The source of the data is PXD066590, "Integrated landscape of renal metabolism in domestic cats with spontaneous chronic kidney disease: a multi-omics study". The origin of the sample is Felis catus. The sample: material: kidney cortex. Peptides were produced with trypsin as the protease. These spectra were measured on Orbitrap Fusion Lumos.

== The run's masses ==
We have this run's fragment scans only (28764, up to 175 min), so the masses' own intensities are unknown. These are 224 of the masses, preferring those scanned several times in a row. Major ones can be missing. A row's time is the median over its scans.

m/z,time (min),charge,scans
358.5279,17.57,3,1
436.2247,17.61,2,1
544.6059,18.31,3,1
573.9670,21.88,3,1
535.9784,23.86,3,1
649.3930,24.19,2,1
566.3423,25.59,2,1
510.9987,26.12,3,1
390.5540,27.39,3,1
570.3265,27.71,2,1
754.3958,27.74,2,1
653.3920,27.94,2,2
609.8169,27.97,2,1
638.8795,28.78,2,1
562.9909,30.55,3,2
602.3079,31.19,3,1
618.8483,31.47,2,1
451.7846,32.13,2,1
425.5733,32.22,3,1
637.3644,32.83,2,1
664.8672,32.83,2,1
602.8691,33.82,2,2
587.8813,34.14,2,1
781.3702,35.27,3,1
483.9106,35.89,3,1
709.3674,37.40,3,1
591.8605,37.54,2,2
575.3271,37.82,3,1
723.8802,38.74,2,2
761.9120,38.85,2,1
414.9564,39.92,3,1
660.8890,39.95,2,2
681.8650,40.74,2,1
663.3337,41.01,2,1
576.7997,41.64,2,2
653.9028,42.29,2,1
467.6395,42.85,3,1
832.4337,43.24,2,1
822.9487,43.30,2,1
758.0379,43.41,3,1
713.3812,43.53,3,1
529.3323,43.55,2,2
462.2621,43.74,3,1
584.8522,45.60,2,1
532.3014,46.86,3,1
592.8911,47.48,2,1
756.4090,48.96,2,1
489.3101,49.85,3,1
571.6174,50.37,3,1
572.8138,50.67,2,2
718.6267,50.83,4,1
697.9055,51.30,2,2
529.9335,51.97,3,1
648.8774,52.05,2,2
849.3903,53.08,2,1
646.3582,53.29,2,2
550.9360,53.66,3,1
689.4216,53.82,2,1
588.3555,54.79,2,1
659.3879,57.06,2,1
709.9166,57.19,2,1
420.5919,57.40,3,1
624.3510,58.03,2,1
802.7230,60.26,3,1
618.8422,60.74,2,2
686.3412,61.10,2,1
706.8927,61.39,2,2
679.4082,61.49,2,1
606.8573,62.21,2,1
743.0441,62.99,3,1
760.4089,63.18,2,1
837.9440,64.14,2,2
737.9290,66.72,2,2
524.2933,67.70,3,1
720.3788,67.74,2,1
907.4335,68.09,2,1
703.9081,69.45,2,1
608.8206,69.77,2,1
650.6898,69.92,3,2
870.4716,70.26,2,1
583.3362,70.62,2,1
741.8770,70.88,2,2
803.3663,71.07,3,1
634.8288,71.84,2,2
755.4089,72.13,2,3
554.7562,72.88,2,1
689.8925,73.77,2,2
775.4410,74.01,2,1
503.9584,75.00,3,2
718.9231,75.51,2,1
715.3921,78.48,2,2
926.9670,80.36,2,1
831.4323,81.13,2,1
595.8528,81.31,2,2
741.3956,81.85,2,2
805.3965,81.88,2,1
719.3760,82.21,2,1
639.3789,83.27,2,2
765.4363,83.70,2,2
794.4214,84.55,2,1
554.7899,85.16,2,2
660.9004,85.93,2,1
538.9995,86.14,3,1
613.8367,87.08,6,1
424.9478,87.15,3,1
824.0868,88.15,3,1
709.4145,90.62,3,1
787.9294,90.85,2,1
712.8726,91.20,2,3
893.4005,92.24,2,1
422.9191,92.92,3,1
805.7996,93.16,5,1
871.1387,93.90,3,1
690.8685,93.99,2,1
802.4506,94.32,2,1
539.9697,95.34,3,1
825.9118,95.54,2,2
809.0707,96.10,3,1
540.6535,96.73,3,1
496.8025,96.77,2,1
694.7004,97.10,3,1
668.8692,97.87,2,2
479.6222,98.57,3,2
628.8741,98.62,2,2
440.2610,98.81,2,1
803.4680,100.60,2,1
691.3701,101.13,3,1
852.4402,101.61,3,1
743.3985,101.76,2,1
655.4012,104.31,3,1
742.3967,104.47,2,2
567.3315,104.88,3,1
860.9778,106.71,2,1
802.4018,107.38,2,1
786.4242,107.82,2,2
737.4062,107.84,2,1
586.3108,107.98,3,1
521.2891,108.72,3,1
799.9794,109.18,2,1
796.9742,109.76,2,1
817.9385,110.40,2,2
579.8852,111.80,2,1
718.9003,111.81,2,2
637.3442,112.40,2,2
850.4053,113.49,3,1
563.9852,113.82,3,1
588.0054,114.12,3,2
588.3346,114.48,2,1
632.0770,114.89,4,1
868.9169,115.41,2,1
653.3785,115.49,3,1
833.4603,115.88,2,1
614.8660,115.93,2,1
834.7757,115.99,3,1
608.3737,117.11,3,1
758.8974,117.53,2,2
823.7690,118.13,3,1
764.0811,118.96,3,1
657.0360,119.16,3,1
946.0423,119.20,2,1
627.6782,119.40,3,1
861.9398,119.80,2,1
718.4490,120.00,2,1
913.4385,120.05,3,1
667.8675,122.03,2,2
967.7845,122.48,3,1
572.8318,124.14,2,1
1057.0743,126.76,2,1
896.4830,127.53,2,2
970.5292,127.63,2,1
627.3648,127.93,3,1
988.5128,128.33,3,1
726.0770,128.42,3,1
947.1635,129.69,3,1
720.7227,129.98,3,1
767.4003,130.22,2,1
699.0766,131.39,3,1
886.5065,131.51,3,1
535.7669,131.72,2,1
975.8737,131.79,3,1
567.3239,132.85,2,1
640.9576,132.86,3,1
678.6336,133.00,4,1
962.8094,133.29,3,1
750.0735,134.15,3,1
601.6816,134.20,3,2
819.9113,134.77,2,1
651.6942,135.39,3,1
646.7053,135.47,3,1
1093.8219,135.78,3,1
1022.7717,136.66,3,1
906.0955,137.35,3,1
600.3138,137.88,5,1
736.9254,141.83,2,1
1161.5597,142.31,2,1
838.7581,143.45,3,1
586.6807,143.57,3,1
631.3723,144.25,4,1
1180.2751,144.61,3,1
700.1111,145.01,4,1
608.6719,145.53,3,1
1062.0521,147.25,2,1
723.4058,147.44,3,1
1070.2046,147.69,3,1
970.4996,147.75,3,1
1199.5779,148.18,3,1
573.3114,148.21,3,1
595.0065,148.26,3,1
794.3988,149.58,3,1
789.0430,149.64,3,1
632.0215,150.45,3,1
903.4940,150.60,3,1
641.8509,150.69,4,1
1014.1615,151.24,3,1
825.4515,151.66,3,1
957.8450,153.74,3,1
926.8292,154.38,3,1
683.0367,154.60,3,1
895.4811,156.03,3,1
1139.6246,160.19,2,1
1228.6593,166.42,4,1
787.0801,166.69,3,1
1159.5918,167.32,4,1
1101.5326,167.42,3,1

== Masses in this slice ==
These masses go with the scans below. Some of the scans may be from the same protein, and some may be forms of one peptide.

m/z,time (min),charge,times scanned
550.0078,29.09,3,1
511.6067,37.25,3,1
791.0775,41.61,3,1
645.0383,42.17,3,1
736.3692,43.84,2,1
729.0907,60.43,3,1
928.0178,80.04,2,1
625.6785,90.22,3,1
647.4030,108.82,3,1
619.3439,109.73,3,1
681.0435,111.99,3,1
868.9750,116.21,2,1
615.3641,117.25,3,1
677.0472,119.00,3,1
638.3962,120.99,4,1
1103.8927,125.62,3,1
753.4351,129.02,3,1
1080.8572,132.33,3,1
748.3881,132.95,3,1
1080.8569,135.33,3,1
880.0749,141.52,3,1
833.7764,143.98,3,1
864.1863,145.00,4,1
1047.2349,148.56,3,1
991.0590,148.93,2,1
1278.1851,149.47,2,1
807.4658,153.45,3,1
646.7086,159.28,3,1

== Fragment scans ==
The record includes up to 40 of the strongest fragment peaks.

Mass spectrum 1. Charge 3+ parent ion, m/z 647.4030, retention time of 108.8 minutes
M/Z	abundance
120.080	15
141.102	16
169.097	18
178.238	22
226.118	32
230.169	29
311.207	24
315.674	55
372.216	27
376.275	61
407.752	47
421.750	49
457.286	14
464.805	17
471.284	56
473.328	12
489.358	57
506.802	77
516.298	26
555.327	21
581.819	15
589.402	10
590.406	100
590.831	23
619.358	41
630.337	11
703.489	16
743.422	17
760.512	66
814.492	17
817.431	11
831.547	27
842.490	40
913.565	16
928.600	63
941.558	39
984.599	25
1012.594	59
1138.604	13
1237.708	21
Labelled peaks: 376.28 y(1) +K(+229.16), 489.36 y(2) +L, 590.41 y(3) +T, 703.49 y(4) +I, 760.51 y(5) +G, 831.55 y(6) +A, 928.60 y(7) +P, 464.81 y(7)^2+, 630.34 b(3) +(+229.16)-RED, 315.67 b(3)^2+, 743.42 b(4) +L, 372.22 b(4)^2+, 842.49 b(5) +V, 421.75 b(5)^2+, 941.56 b(6) +V, 471.28 b(6)^2+, 1012.59 b(7) +A, 506.80 b(7)^2+, 555.33 b(8)^2+ +P, 1237.71 b(10) +AG, 619.36 b(10)^2+, 814.49 a(5), 913.57 a(6), 984.60 a(7), 141.10 AP-CO internal, 169.10 AP internal, 226.12 PAG internal, 230.17 whole tag
Rank 1: (+229.16)-REDLVVAPAGITLK(+229.16)
Assignment confidence: 99%
Other contenders: n/a
From: Inosine-5'-monophosphate dehydrogenase (IMPDH2, A0ABI8ASS7)

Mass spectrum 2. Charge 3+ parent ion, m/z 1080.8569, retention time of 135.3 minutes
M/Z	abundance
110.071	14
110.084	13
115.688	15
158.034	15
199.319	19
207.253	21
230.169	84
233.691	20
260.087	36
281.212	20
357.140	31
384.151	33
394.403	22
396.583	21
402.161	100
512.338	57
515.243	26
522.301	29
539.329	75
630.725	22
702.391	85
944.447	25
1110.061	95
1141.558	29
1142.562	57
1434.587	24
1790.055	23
Labelled peaks: 539.33 y(5), 702.39 y(6) +Y, 1141.56 y(18)^2+, 260.09 b(3) +SGD, 402.16 b(5) +AA, 515.24 b(6) +I, 522.30 y(5)-NH3, 384.15 b(5)-H2O, 512.34 PGK(+229.16) internal, 230.17 whole tag
Rank 1: SGDAAIVDMVPGK(+229.16)PM(+15.99)C(+57.02)VESFSDYPPLGR
Assignment confidence: 50%
Other contenders: SGDAAIVDMVP(+15.99)GK(+229.16)PMC(+57.02)VESFSDYPPLGR, probability 5%
From: Elongation factor 1-alpha 1 (EEF1A1, Q66RN5), if the peptide is right

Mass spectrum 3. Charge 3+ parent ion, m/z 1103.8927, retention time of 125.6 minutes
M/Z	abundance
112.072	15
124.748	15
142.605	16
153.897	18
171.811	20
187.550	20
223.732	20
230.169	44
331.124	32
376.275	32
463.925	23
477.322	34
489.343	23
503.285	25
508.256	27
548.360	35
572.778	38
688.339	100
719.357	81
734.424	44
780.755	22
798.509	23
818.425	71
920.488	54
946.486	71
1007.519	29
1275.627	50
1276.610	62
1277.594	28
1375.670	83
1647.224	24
Labelled peaks: 376.28 y(1) +K(+229.16), 477.32 y(2) +T, 548.36 y(3) +A, 734.42 y(5) +GE, 920.49 y(7) +GE, 1007.52 y(8) +S, 1275.63 y(11) +GNP, 503.29 b(2) +(+229.16)-C(+57.02)I, 719.36 b(4) +SE, 818.43 b(5) +V, 946.49 b(6) +Q, 1276.61 b(9) +SEN, 1375.67 b(10) +V, 331.12 SEN internal, 230.17 whole tag
Rank 1: (+229.16)-C(+57.02)ISEVQSENVVLGQYVGNPSGEGEATK(+229.16)
Assignment confidence: 99%
Other contenders: n/a
From: Glucose-6-phosphate 1-dehydrogenase (G6PD, A0ABI7VT50)

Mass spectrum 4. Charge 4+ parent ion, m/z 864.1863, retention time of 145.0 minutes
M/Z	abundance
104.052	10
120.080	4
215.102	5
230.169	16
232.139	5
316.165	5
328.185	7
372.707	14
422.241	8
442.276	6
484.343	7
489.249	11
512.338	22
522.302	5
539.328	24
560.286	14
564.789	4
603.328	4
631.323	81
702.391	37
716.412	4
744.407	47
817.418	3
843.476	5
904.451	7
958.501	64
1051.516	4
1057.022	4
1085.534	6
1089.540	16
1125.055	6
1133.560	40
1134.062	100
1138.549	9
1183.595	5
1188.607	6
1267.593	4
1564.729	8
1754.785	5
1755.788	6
Labelled peaks: 232.14 y(2) +GR, 442.28 y(4) +PL, 539.33 y(5) +P, 702.39 y(6) +Y, 817.42 y(7) +D, 904.45 y(8) +S, 1051.52 y(9) +F, 1138.55 y(10) +S, 1267.59 y(11) +E, 1754.79 y(15), 1133.56 y(18)^2+ +PGK(+229.16), 489.25 b(3) +(+229.16)-SGD, 560.29 b(4) +A, 631.32 b(5) +A, 744.41 b(6) +I, 843.48 b(7) +V, 958.50 b(8) +D, 1089.54 b(9) +M, 1188.61 b(10) +V, 522.30 y(5)-NH3, 1125.06 y(18)-NH3^2+, 603.33 a(5), 716.41 a(6), 215.10 VD internal, 328.19 IVD internal, 512.34 PGK(+229.16) internal, 104.05 imm(M), 120.08 imm(F), 230.17 whole tag, 1134.06 y(18)^2+ 13C, 1755.79 y(15) 13C
Rank 1: (+229.16)-SGDAAIVDMVPGK(+229.16)PMC(+57.02)VESFSDYPPLGR
Assignment confidence: 99%
Other contenders: n/a
From: Elongation factor 1-alpha 1 (EEF1A1, Q66RN5)

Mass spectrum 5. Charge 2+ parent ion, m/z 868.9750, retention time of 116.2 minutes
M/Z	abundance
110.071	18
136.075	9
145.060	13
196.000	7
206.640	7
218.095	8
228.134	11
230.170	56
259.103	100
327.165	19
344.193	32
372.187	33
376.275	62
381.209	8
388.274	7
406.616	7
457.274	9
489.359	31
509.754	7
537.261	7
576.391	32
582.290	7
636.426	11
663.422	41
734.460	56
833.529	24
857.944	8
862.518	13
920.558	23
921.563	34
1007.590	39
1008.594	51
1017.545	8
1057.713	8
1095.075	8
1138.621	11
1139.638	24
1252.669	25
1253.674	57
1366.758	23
Labelled peaks: 376.28 y(1) +K(+229.16), 489.36 y(2) +L, 576.39 y(3) +S, 663.42 y(4) +S, 734.46 y(5) +A, 833.53 y(6) +V, 920.56 y(7) +S, 1007.59 y(8) +S, 1138.62 y(9) +M, 1252.67 y(10) +N, 145.06 b(2) +SG, 259.10 b(3) +N, 372.19 b(4) +I, 582.29 b(6)-NH3, 344.19 a(4), 228.13 NI internal, 230.17 whole tag
Rank 1: SGNIINMSSVASSLK(+229.16)
Assignment confidence: 99%
Other contenders: n/a
From: Dehydrogenase/reductase SDR family member 6 (BDH2, A0ABI8A0G2)

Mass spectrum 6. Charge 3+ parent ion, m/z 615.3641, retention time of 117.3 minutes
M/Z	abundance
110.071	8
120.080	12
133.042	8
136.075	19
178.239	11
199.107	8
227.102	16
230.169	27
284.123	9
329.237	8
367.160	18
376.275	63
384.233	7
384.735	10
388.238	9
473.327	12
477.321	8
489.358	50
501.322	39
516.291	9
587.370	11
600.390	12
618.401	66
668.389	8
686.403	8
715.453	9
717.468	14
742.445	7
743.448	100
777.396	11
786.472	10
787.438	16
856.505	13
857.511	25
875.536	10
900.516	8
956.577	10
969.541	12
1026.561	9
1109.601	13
Labelled peaks: 376.28 y(1) +K(+229.16), 489.36 y(2) +I, 618.40 y(3) +E, 717.47 y(4) +V, 875.54 y(6) +GT, 388.24 b(2) +(+229.16)-AS, 501.32 b(3) +I, 743.45 b(5) +LE, 969.54 b(7) +PE, 1026.56 b(8) +G, 600.39 y(3)-H2O, 1109.60 b(9)-H2O, 473.33 a(3), 715.45 a(5), 199.11 EP-CO internal, 227.10 EP internal, 284.12 PEG internal, 230.17 whole tag
Rank 1: (+229.16)-ASILEPEGTVEIK(+229.16)
Assignment confidence: 99%
Other contenders: n/a
From: acetyl-CoA carboxylase (ACACB, A0ABI8AE72)

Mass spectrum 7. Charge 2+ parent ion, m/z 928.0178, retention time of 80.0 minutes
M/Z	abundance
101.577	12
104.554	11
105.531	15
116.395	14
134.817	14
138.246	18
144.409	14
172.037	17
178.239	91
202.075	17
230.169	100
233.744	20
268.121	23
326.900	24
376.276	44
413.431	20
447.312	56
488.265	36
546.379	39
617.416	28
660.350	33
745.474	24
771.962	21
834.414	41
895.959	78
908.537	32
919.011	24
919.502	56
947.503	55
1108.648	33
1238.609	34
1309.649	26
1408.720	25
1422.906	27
Labelled peaks: 376.28 y(1) +K(+229.16), 447.31 y(2) +A, 546.38 y(3) +V, 617.42 y(4) +A, 745.47 y(5) +Q, 908.54 y(6) +Y, 1108.65 y(8) +SL, 488.27 b(3) +(+229.16)-GSN, 660.35 b(5) +AT, 834.41 b(7) +SS, 947.50 b(8) +L, 1238.61 b(10) +YQ, 1309.65 b(11) +A, 1408.72 b(12) +V, 919.01 parent-H2O^2+, 919.50 parent-NH3^2+, 230.17 whole tag
Rank 1: (+229.16)-GSNATSSLYQAVAK(+229.16)
Assignment confidence: 99%
Other contenders: n/a
From: Ubiquinol-cytochrome c reductase core protein 2 (UQCRC2, A0ABI7YQ76)

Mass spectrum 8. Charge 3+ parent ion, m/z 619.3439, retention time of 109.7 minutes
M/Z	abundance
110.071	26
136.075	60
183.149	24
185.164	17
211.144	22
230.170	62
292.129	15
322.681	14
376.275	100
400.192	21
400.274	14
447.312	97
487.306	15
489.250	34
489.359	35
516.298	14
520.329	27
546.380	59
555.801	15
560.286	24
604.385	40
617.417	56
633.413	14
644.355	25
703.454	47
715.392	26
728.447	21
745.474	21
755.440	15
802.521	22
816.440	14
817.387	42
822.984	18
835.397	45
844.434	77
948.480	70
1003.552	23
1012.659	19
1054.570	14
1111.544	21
Compared with scan 7, this peptide measures about 0.99 Da heavier. The peaks in common include scan 7's y(1), y(2), y(3), y(4) and y(5). Moved by the same mass: scan 7's b(3) to 489.25, b(7) to 835.40, b(8) to 948.48.
Labelled peaks: 376.28 y(1) +K(+229.16), 447.31 y(2) +A, 546.38 y(3) +V, 617.42 y(4) +A, 745.47 y(5) +Q, 489.25 b(3) +(+229.16)-GSN(+0.98), 560.29 b(4) +A, 835.40 b(7) +TSS, 948.48 b(8) +L, 1111.54 b(9) +Y, 728.45 y(5)-NH3, 817.39 b(7)-H2O, 292.13 YQ internal, 136.08 imm(Y), 230.17 whole tag
Rank 1: (+229.16)-GSN(+0.98)ATSSLYQAVAK(+229.16)
Assignment confidence: 95%
Other contenders: n/a
From: Ubiquinol-cytochrome c reductase core protein 2 (UQCRC2, A0ABI7YQ76)

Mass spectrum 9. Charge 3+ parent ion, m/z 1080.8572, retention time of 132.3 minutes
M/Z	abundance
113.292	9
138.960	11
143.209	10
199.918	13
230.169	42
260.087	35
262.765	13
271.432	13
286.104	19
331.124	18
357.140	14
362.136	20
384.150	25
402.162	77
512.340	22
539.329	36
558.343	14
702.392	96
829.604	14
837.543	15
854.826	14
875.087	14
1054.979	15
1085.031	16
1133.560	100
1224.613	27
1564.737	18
Relative to scan 4, the neutral mass is about 213.17 Da lighter. Recurring here: scan 4's y(5), y(6) and y(18)^2+.
Labelled peaks: 539.33 y(5), 702.39 y(6) +Y, 1085.03 y(17)^2+, 1133.56 y(18)^2+ +P, 260.09 b(3) +SGD, 331.12 b(4) +A, 402.16 b(5) +A, 384.15 b(5)-H2O, 362.14 VDM(+15.99) internal, 512.34 PGK(+229.16) internal, 230.17 whole tag
Rank 1: SGDAAIVDM(+15.99)VPGK(+229.16)PMC(+57.02)VESFSDYPPLGR
Assignment confidence: 90%
Other contenders: n/a
From: Elongation factor 1-alpha 1 (EEF1A1, Q66RN5)

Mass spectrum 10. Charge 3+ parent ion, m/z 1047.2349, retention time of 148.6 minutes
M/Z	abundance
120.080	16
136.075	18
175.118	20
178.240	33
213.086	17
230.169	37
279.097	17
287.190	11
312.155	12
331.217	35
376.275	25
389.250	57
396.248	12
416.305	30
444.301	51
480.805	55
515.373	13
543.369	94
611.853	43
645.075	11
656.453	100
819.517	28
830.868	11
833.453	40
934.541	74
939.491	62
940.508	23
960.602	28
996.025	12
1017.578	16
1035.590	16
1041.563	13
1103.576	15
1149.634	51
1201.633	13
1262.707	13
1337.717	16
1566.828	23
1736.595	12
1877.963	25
Labelled peaks: 175.12 y(1) +R, 389.25 y(3) +LT, 960.60 y(6) +K(+229.16)VD, 480.81 y(6)^2+, 611.85 y(8)^2+ +FD, 1337.72 y(9) +D, 1566.83 y(12) +SAA, 833.45 y(13)^2+ +V, 1877.96 y(15) +PD, 939.49 y(15)^2+, 996.03 y(16)^2+ +L, 1103.58 y(18)^2+ +TN, 331.22 b(1) +(+229.16)-T, 444.30 b(2) +I, 543.37 b(3) +V, 656.45 b(4) +L, 819.52 b(5) +Y, 934.54 b(6) +D, 1035.59 b(7) +T, 1149.63 b(8) +N, 1262.71 b(9) +L, 1017.58 b(7)-H2O, 416.31 a(2), 515.37 a(3), 1041.56 parent-NH3^3+, 213.09 PD internal, 279.10 YD internal, 312.16 PDV internal, 120.08 imm(F), 136.08 imm(Y), 230.17 whole tag
Rank 1: (+229.16)-TIVLYDTNLPDVSAADFDK(+229.16)VDLTR
Assignment confidence: 99%
Other contenders: n/a
From: Carbohydrate kinase PfkB domain-containing protein (KHK, A0ABI7XFM4)

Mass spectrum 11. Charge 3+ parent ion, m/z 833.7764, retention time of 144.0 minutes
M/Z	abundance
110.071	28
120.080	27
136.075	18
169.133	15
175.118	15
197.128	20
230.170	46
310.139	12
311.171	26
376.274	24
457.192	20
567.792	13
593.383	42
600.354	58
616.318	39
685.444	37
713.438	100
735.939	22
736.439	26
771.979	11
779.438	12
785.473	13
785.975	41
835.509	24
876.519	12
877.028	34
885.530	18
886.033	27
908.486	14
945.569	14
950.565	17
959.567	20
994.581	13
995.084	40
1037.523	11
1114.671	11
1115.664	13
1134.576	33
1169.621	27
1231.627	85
Labelled peaks: 175.12 y(1) +R, 779.44 y(6), 908.49 y(7) +E, 1037.52 y(8) +E, 1134.58 y(9) +P, 567.79 y(9)^2+, 1231.63 y(10) +P, 616.32 y(10)^2+, 600.35 b(4), 713.44 b(5) +I, 1169.62 b(9), 685.44 a(5), 457.19 PTEE internal, 136.08 imm(Y), 230.17 whole tag
Rank 1: (+229.16)-AELGIPTEEVPPEEINYLTR
Assignment confidence: 90%
Other contenders: n/a
From: isopentenyl-diphosphate Delta-isomerase (IDI1, A0ABI7YN79)

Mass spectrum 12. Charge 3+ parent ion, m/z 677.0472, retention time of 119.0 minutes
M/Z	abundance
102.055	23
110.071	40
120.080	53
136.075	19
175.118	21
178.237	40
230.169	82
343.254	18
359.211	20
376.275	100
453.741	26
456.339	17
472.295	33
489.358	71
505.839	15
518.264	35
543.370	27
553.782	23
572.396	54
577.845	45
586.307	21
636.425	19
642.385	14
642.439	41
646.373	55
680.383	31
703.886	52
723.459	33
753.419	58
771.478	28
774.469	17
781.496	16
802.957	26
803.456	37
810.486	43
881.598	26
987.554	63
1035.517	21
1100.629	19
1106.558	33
Labelled peaks: 376.28 y(1) +K(+229.16), 489.36 y(2) +L, 636.43 y(3) +F, 723.46 y(4) +S, 810.49 y(5) +S, 680.38 b(6), 453.74 b(8)^2+ +PE, 1035.52 b(9) +E, 518.26 b(9)^2+, 1106.56 b(10) +A, 553.78 b(10)^2+, 102.06 imm(E), 120.08 imm(F), 230.17 whole tag
Rank 1: IQARPNPEEALSSFLK(+229.16)
Assignment confidence: 99%
Other contenders: n/a
From: Dehydrogenase/reductase SDR family member 6 (BDH2, A0ABI8A0G2)

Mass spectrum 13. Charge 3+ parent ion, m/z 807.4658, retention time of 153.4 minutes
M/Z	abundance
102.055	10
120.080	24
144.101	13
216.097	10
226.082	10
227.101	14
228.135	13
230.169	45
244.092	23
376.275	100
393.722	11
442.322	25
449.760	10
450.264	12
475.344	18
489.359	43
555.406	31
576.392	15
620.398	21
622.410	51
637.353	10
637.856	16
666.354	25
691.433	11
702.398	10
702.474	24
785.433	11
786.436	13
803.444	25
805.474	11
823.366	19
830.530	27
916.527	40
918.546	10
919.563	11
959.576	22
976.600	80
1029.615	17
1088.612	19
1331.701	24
Labelled peaks: 376.28 y(1) +K(+229.16), 475.34 y(2) +V, 622.41 y(3) +F, 976.60 y(7), 442.32 b(2) +(+229.16)-VL, 555.41 b(3) +I, 702.47 b(4) +F, 830.53 b(5) +Q, 959.58 b(6) +E, 1088.61 b(7) +E, 1331.70 b(9) +NE, 216.10 EN-CO internal, 226.08 EN-H2O internal, 244.09 EN internal, 102.06 imm(E), 120.08 imm(F), 230.17 whole tag
Rank 1: (+229.16)-VLIFQEENEIPASVFVK(+229.16)
Assignment confidence: 99%
Other contenders: n/a
From: Caveolae associated protein 2 (CAVIN2, A0ABI7XUL2)

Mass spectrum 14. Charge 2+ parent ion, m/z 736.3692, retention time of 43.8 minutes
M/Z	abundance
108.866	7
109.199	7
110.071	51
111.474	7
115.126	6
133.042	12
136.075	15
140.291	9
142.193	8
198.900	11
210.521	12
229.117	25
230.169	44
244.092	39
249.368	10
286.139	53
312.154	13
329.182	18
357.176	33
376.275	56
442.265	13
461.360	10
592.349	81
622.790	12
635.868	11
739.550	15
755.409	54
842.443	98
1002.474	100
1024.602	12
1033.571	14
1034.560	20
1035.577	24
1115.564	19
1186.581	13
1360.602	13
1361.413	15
Labelled peaks: 376.28 y(1) +K(+229.16), 592.35 y(3) +SE, 755.41 y(4) +Y, 842.44 y(5) +S, 1002.47 y(6) +C(+57.02), 1115.56 y(7) +L, 229.12 b(2) +LD, 286.14 b(3) +G, 357.18 b(4) +A, 329.18 a(4), 244.09 DGA internal, 133.04 imm(C(cam)), 136.08 imm(Y), 230.17 whole tag
Rank 1: LDGALC(+57.02)SYSEK(+229.16)
Assignment confidence: 99%
Other contenders: n/a
From: Uridine phosphorylase 1 (UPP1, A0ABI7XSI2)

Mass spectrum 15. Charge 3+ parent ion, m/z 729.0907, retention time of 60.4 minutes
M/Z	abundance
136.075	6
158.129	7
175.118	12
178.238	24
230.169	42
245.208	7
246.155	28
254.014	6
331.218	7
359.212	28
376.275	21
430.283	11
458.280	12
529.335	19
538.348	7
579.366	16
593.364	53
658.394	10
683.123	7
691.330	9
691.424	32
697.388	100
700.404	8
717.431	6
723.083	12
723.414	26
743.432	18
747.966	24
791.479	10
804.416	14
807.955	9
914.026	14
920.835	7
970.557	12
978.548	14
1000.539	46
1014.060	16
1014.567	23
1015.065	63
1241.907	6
Labelled peaks: 175.12 y(1) +R, 246.16 y(2) +A, 691.33 y(6), 804.42 y(7) +L, 1000.54 y(9) +PV, 743.43 y(11)^2+ +K(+229.16)Q, 807.96 y(12)^2+ +E, 914.03 y(14)^2+ +VL, 359.21 b(1) +(+229.16)-E, 458.28 b(2) +V, 700.40 b(4) +LE, 529.34 b(5)^2+ +K(+229.16), 593.36 b(6)^2+ +Q, 691.42 b(8)^2+ +PV, 747.97 b(9)^2+ +L, 791.48 b(10)^2+ +S, 970.56 b(13)^2+ +QTE, 331.22 a(1), 430.28 a(2), 723.08 parent-H2O^3+, 723.41 parent-NH3^3+, 230.17 whole tag
Rank 1: (+229.16)-EVLEK(+229.16)QPVLSQTEAR
Assignment confidence: 99%
Other contenders: n/a
From: Proteasome subunit beta (PSMB4, A0ABI7Z798)

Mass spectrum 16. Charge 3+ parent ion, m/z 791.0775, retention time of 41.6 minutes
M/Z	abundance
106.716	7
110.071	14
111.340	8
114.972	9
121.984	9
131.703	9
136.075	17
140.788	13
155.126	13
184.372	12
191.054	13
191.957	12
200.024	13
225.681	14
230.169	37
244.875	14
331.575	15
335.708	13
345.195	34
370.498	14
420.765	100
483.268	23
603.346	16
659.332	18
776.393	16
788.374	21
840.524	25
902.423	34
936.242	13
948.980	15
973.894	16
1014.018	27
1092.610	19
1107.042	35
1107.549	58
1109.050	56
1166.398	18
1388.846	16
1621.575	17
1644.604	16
Labelled peaks: 483.27 y(4), 840.52 y(5) +K(+229.16), 420.77 y(5)^2+, 1092.61 y(7) +HD, 603.35 y(8)^2+ +I, 1014.02 y(15)^2+, 345.20 b(1) +(+229.16)-D, 659.33 b(3) +WQ, 788.37 b(4) +E, 902.42 b(6) +GG, 110.07 imm(H), 136.08 imm(Y), 230.17 whole tag
Rank 1: (+229.16)-DWQEGGYTIHDK(+229.16)PNPR
Assignment confidence: 99%
Other contenders: n/a
From: long-chain-fatty-acid--CoA ligase (ACSL4, A0ABI7XE63)

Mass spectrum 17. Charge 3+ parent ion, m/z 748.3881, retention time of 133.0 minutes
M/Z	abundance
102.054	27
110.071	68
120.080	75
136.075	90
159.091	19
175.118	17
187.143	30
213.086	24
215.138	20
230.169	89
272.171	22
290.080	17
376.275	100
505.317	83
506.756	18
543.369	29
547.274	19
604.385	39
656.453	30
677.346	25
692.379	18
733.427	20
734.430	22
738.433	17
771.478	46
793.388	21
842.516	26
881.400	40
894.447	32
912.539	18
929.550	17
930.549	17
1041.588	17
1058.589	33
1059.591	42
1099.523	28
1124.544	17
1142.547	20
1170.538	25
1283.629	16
Labelled peaks: 376.28 y(1) +K(+229.16), 505.32 y(2) +E, 604.39 y(3) +V, 733.43 y(4) +E, 543.37 b(3) +(+229.16)-VTL, 656.45 b(4) +L, 771.48 b(5) +D, 842.52 b(6) +A, 929.55 b(7) +S, 1058.59 b(8) +E, 102.05 imm(E), 136.08 imm(Y), 230.17 whole tag, 930.55 b(7) 13C, 1059.59 b(8) 13C
Rank 1: (+229.16)-VTLLDASEYEC(+57.02)EVEK(+229.16)
Assignment confidence: 99%
Other contenders: n/a
From: FERM domain-containing protein (EPB41L1, A0ABI7ZQX0)

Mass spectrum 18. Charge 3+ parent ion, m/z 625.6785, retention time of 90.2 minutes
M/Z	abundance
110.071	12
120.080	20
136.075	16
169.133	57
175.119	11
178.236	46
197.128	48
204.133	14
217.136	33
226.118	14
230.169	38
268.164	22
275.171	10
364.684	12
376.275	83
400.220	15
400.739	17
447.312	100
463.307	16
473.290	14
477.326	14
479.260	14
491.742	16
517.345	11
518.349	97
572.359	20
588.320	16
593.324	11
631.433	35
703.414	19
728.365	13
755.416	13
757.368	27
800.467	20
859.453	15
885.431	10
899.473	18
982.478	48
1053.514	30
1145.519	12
Labelled peaks: 376.28 y(1) +K(+229.16), 447.31 y(2) +A, 518.35 y(3) +A, 631.43 y(4) +L, 1145.52 b(11), 217.14 a(2), 230.17 whole tag
Rank 1: MIAQGNLSNTDVLAAK(+229.16)
Assignment confidence: 90%
Other contenders: n/a
From: Ubiquinol-cytochrome c reductase core protein 2 (UQCRC2, A0ABI7YQ76)

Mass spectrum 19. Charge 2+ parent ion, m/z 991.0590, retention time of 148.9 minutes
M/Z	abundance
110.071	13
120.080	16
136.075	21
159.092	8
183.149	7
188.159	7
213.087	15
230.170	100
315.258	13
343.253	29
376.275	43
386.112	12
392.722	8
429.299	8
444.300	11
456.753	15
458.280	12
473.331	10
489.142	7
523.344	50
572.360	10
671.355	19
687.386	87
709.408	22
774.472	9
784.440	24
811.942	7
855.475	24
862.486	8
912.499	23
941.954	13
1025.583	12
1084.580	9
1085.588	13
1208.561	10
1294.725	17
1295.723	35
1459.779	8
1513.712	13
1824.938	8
Labelled peaks: 376.28 y(1) +K(+229.16), 523.34 y(2) +F, 709.41 y(4) +AD, 1084.58 y(7) +FID, 1294.73 y(9) +PI, 343.25 b(1) +(+229.16)-L, 444.30 b(2) +T, 572.36 b(4) +GA, 687.39 b(5) +D, 784.44 b(6) +P, 315.26 a(1), 473.33 a(3), 213.09 DP internal, 120.08 imm(F), 230.17 whole tag
Rank 1: (+229.16)-LTGADPIFIDADFK(+229.16)
Assignment confidence: 99%
Other contenders: n/a
From: SURF1-like protein (SURF1, A0ABI7VTM7)

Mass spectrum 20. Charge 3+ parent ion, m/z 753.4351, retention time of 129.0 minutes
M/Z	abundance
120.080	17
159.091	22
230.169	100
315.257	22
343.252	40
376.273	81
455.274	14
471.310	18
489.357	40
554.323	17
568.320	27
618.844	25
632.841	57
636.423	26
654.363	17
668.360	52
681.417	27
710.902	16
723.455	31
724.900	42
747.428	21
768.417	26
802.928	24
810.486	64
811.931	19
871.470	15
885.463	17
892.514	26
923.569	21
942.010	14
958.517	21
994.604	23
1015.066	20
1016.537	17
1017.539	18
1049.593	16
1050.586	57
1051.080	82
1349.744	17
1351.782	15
Relative to scan 12, the neutral mass is about 229.16 Da heavier. Recurring here: scan 12's y(1), y(2), y(3), y(4) and y(5). Moved by the same mass, divided by the ion's charge: that scan's b(8)^2+ to 568.32, b(9)^2+ to 632.84, b(10)^2+ to 668.36.
Labelled peaks: 376.27 y(1) +K(+229.16), 489.36 y(2) +L, 636.42 y(3) +F, 723.46 y(4) +S, 810.49 y(5) +S, 923.57 y(6) +L, 994.60 y(7) +A, 1349.74 y(10) +PEE, 958.52 y(15)^2+, 343.25 b(1) +(+229.16)-I, 471.31 b(2) +Q, 455.27 b(6)^2+, 568.32 b(8)^2+ +PE, 632.84 b(9)^2+ +E, 668.36 b(10)^2+ +A, 724.90 b(11)^2+ +L, 768.42 b(12)^2+ +S, 811.93 b(13)^2+ +S, 885.46 b(14)^2+ +F, 942.01 b(15)^2+ +L, 681.42 b(4)-NH3, 892.51 b(6)-NH3, 802.93 b(13)-H2O^2+, 315.26 a(1), 747.43 parent-H2O^3+, 120.08 imm(F), 230.17 whole tag
Rank 1: (+229.16)-IQARPNPEEALSSFLK(+229.16)
Assignment confidence: 99%
Other contenders: n/a
From: Dehydrogenase/reductase SDR family member 6 (BDH2, A0ABI8A0G2)

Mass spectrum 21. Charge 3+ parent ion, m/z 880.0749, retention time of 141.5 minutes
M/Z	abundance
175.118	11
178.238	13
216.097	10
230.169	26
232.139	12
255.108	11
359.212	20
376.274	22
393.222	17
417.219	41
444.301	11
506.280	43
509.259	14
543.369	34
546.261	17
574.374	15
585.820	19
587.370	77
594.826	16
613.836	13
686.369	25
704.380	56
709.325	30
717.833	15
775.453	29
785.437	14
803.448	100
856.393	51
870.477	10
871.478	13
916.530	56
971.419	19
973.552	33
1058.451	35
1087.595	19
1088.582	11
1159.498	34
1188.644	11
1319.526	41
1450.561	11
Labelled peaks: 175.12 y(1) +R, 232.14 y(2) +G, 417.22 y(4) +GQ, 546.26 y(5) +E, 709.33 y(6) +Y, 856.39 y(7) +F, 971.42 y(8) +D, 1058.45 y(9) +S, 1159.50 y(10) +T, 1319.53 y(11) +C(+57.02), 1450.56 y(12) +M, 359.21 b(1) +(+229.16)-E, 506.28 b(2) +F, 704.38 b(4) +PT, 803.45 b(5) +V, 916.53 b(6) +L, 973.55 b(7) +G, 1087.60 b(8) +N, 1188.64 b(9) +T, 686.37 b(4)-H2O, 785.44 b(5)-H2O, 775.45 a(5), 216.10 NT internal, 230.17 whole tag
Rank 1: (+229.16)-EFPTVLGNTMC(+57.02)TSDFYEGQGR
Assignment confidence: 99%
Other contenders: n/a
From: Uridine phosphorylase 1 (UPP1, A0ABI7XSI2)

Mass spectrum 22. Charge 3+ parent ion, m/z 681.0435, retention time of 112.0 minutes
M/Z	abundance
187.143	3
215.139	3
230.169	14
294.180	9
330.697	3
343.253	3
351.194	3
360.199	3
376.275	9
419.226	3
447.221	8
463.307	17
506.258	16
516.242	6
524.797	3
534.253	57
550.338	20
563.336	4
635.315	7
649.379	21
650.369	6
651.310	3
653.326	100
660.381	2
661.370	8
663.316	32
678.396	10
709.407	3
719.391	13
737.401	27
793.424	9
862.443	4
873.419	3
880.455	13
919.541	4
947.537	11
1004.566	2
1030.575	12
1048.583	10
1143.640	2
Labelled peaks: 376.28 y(1) +K(+229.16), 463.31 y(2) +S, 550.34 y(3) +S, 678.40 y(4) +Q, 793.42 y(5) +D, 880.46 y(6) +S, 343.25 b(1) +(+229.16)-I, 563.34 b(3) +GY, 650.37 b(4) +S, 737.40 b(5) +S, 947.54 b(7) +PL, 1048.58 b(8) +T, 660.38 y(4)-H2O, 661.37 y(4)-NH3, 330.70 y(4)-H2O^2+, 862.44 y(6)-H2O, 719.39 b(5)-H2O, 1030.58 b(8)-H2O, 709.41 a(5), 919.54 a(7), 230.17 whole tag
Rank 1: (+229.16)-IGYSSPLTLSDQSSK(+229.16)
Assignment confidence: 99%
Other contenders: n/a
From: long-chain-fatty-acid--CoA ligase (ACSL4, A0ABI7XE63)

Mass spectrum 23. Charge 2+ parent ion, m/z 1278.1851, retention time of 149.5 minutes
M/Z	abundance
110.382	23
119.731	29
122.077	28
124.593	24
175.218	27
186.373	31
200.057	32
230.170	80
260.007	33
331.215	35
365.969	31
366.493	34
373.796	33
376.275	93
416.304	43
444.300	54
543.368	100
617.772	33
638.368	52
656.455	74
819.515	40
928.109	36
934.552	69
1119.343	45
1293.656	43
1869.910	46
Relative to scan 10, the neutral mass is about 584.33 Da lighter. Shared peaks include that scan's b(1), b(2), b(3), b(4), b(5) and b(6). Moved by the same mass: scan 10's y(6) to 376.28 (y(1) here), y(15) to 1293.66 (y(10) here).
Labelled peaks: 376.28 y(1) +K(+229.16), 638.37 y(3) +FD, 1293.66 y(10), 331.22 b(1) +(+229.16)-T, 444.30 b(2) +I, 543.37 b(3) +V, 656.46 b(4) +L, 819.52 b(5) +Y, 934.55 b(6) +D, 416.30 a(2), 230.17 whole tag
Rank 1: (+229.16)-TIVLYDTNLPDVSAADFDK(+229.16)
Assignment confidence: 99%
Other contenders: n/a
From: Carbohydrate kinase PfkB domain-containing protein (KHK, A0ABI7XFM4)

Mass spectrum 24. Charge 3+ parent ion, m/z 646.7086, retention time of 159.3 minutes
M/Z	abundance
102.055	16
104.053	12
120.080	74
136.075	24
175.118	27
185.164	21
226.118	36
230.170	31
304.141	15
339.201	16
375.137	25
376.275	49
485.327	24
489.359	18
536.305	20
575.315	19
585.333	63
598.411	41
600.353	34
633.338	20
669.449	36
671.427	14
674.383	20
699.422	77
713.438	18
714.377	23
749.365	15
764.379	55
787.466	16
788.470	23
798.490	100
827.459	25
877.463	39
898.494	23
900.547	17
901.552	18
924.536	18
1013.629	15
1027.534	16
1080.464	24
Labelled peaks: 175.12 y(1) +R, 585.33 y(5), 714.38 y(6) +E, 827.46 y(7) +L, 898.49 y(8) +A, 1027.53 y(9) +E, 485.33 b(3) +(+229.16)-AAL, 598.41 b(4) +L, 669.45 b(5) +A, 798.49 b(6) +E, 102.06 imm(E), 230.17 whole tag
Rank 1: (+229.16)-AALLAELEALEPEALR
Assignment confidence: 99%
Other contenders: n/a
From: UDP-N-acetylglucosamine pyrophosphorylase 1 like 1 (UAP1L1, A0ABI7Z7D8)
Probable second peptide in the scan: (+229.16)-IAEGVPQLLIVLTADR [z=3] - 575.32 y(5), 600.35 b(4), 674.38 y(6), 699.42 b(5), 787.47 y(7), 900.55 y(8), 924.54 b(7), 1013.63 y(9)

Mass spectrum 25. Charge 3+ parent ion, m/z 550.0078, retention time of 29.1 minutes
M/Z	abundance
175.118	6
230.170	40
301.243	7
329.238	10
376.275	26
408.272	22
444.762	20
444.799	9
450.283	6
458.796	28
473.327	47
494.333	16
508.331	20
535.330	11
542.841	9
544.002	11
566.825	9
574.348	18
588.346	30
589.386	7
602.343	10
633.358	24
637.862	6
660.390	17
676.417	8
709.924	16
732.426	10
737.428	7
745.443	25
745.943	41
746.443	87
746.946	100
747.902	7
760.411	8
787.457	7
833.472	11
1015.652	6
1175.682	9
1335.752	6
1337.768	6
Labelled peaks: 376.28 y(1) +K(+229.16), 473.33 y(2) +P, 633.36 y(3) +C(+57.02), 732.43 y(4) +V, 833.47 y(5) +T, 660.39 y(7)^2+ +K(+229.16)E, 329.24 b(1) +(+229.16)-V, 408.27 b(3)^2+ +K(+229.16)E, 458.80 b(4)^2+ +T, 1015.65 b(5) +V, 508.33 b(5)^2+, 1175.68 b(6) +C(+57.02), 588.35 b(6)^2+, 450.28 b(4)-NH3^2+, 301.24 a(1), 544.00 parent-H2O^3+, 230.17 whole tag
Rank 1: (+229.16)-VK(+229.16)ETVC(+57.02)PK(+229.16)
Assignment confidence: 99%
Other contenders: n/a
From: Cathelicidin antimicrobial peptide C-terminal domain-containing protein (CAMP, A0ABI8AQL2)

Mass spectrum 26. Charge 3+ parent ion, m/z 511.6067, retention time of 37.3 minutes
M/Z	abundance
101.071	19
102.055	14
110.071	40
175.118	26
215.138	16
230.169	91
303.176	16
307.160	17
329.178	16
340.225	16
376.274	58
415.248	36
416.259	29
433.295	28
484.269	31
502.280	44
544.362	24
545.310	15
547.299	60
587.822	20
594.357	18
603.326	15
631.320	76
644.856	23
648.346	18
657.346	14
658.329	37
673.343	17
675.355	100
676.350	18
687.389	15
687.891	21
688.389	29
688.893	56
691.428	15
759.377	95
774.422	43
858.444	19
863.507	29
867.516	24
Labelled peaks: 175.12 y(1) +R, 303.18 y(2) +Q, 416.26 y(3) +L, 547.30 y(4) +M, 675.36 y(5) +Q, 774.42 y(6) +V, 415.25 b(2) +(+229.16)-NA, 502.28 b(3) +S, 631.32 b(4) +E, 759.38 b(5) +Q, 858.44 b(6) +V, 658.33 y(5)-NH3, 484.27 b(3)-H2O, 603.33 a(4), 101.07 imm(Q), 102.06 imm(E), 230.17 whole tag
Rank 1: (+229.16)-NASEQVQMLQR
Assignment confidence: 99%
Other contenders: n/a
From: Carbohydrate kinase PfkB domain-containing protein (KHK, A0ABI7XFM4)

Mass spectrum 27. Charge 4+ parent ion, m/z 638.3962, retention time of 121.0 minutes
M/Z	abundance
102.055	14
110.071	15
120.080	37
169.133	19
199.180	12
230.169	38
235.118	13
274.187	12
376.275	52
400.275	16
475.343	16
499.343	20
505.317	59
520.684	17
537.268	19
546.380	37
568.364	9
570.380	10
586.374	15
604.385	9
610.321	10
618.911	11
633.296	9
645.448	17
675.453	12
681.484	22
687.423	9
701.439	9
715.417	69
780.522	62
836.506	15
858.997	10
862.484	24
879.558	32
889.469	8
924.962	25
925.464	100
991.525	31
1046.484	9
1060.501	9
Labelled peaks: 376.28 y(1) +K(+229.16), 475.34 y(2) +V, 546.38 y(3) +A, 645.45 y(4) +V, 879.56 y(6) +PH, 618.91 y(7)^2+ +K(+229.16), 675.45 y(8)^2+ +L, 780.52 y(10)^2+ +PL, 520.68 y(10)^3+, 400.28 b(2) +(+229.16)-AV, 499.34 b(3) +V, 586.37 b(4) +S, 715.42 b(5) +E, 862.48 b(6) +F, 991.53 b(7) +E, 836.51 b(11)^2+, 568.36 b(4)-H2O, 687.42 a(5), 235.12 PH internal, 681.48 PLLK(+229.16) internal, 102.06 imm(E), 110.07 imm(H), 120.08 imm(F), 230.17 whole tag
Rank 1: (+229.16)-AVVSEFEPLLK(+229.16)PHVAVK(+229.16)
Assignment confidence: 99%
Other contenders: n/a
From: UDP-N-acetylglucosamine pyrophosphorylase 1 like 1 (UAP1L1, A0ABI7Z7D8)

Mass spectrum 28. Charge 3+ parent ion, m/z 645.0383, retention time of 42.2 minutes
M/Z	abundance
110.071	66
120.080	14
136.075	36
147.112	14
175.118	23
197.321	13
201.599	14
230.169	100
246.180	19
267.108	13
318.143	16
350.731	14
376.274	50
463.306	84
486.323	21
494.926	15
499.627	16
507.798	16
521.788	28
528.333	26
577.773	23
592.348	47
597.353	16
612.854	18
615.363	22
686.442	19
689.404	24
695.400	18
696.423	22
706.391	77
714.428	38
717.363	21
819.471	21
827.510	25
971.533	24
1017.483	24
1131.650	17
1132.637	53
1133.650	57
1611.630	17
Labelled peaks: 376.27 y(1) +K(+229.16), 463.31 y(2) +S, 592.35 y(3) +E, 706.39 y(4) +N, 819.47 y(5) +I, 615.36 b(4), 714.43 b(5) +V, 827.51 b(6) +I, 597.35 b(4)-H2O, 696.42 b(5)-H2O, 486.32 GAK(+229.16) internal, 230.17 whole tag
Rank 1: EGAK(+229.16)VIATDINESK(+229.16)
Assignment confidence: 99%
Other contenders: n/a
From: Dehydrogenase/reductase SDR family member 6 (BDH2, A0ABI8A0G2)

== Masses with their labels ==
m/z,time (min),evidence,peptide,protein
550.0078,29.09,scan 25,(+229.16)-VK(+229.16)ETVC(+57.02)PK(+229.16),CAMP
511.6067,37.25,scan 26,(+229.16)-NASEQVQMLQR,KHK
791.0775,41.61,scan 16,(+229.16)-DWQEGGYTIHDK(+229.16)PNPR,ACSL4
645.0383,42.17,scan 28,EGAK(+229.16)VIATDINESK(+229.16),BDH2
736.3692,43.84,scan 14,LDGALC(+57.02)SYSEK(+229.16),UPP1
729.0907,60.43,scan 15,(+229.16)-EVLEK(+229.16)QPVLSQTEAR,PSMB4
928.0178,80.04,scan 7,(+229.16)-GSNATSSLYQAVAK(+229.16),UQCRC2
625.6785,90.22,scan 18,MIAQGNLSNTDVLAAK(+229.16),UQCRC2
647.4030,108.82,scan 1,(+229.16)-REDLVVAPAGITLK(+229.16),IMPDH2
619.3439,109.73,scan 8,(+229.16)-GSN(+0.98)ATSSLYQAVAK(+229.16),UQCRC2
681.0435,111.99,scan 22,(+229.16)-IGYSSPLTLSDQSSK(+229.16),ACSL4
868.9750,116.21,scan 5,SGNIINMSSVASSLK(+229.16),BDH2
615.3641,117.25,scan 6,(+229.16)-ASILEPEGTVEIK(+229.16),ACACB
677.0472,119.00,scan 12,IQARPNPEEALSSFLK(+229.16),BDH2
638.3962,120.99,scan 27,(+229.16)-AVVSEFEPLLK(+229.16)PHVAVK(+229.16),UAP1L1
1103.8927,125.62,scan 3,(+229.16)-C(+57.02)ISEVQSENVVLGQYVGNPSGEGEATK(+229.16),G6PD
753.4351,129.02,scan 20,(+229.16)-IQARPNPEEALSSFLK(+229.16),BDH2
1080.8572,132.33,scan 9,SGDAAIVDM(+15.99)VPGK(+229.16)PMC(+57.02)VESFSDYPPLGR,EEF1A1
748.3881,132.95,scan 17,(+229.16)-VTLLDASEYEC(+57.02)EVEK(+229.16),EPB41L1
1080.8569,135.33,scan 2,SGDAAIVDMVPGK(+229.16)PM(+15.99)C(+57.02)VESFSDYPPLGR (uncertain),"EEF1A1, if the peptide is right"
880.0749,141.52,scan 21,(+229.16)-EFPTVLGNTMC(+57.02)TSDFYEGQGR,UPP1
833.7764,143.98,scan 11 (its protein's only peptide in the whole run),(+229.16)-AELGIPTEEVPPEEINYLTR,IDI1 (rests on one peptide)
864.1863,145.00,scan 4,(+229.16)-SGDAAIVDMVPGK(+229.16)PMC(+57.02)VESFSDYPPLGR,EEF1A1
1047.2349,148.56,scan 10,(+229.16)-TIVLYDTNLPDVSAADFDK(+229.16)VDLTR,KHK
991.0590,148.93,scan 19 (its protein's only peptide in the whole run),(+229.16)-LTGADPIFIDADFK(+229.16),SURF1 (rests on one peptide)
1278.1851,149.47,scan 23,(+229.16)-TIVLYDTNLPDVSAADFDK(+229.16),KHK
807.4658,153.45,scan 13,(+229.16)-VLIFQEENEIPASVFVK(+229.16),CAVIN2
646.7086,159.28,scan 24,(+229.16)-AALLAELEALEPEALR,UAP1L1

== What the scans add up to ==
- Scans 5, 12, 20 and 28: 3 peptides of Dehydrogenase/reductase SDR family member 6 (BDH2, A0ABI8A0G2). These scans cover residues 30-43, 126-140 and 190-205 of its 242 residues.
- Scans 7, 8 and 18: 2 peptides of Ubiquinol-cytochrome c reductase core protein 2 (UQCRC2, A0ABI7YQ76). These scans cover residues 302-315 and 360-375 of its 453 residues.
- Scans 10, 23 and 26: 3 peptides of Carbohydrate kinase PfkB domain-containing protein (KHK, A0ABI7XFM4). These scans cover residues 154-177 and 187-197 of its 343 residues.
- Scans 14 and 21: 2 peptides of Uridine phosphorylase 1 (UPP1, A0ABI7XSI2). These scans cover residues 238-269 of its 355 residues.
- Scans 16 and 22: 2 peptides of long-chain-fatty-acid--CoA ligase (ACSL4, A0ABI7XE63). These scans cover residues 340-354 and 501-516 of its 745 residues.
- Scans 24 and 27: 2 peptides of UDP-N-acetylglucosamine pyrophosphorylase 1 like 1 (UAP1L1, A0ABI7Z7D8). These scans cover residues 32-47 and 343-359 of its 469 residues.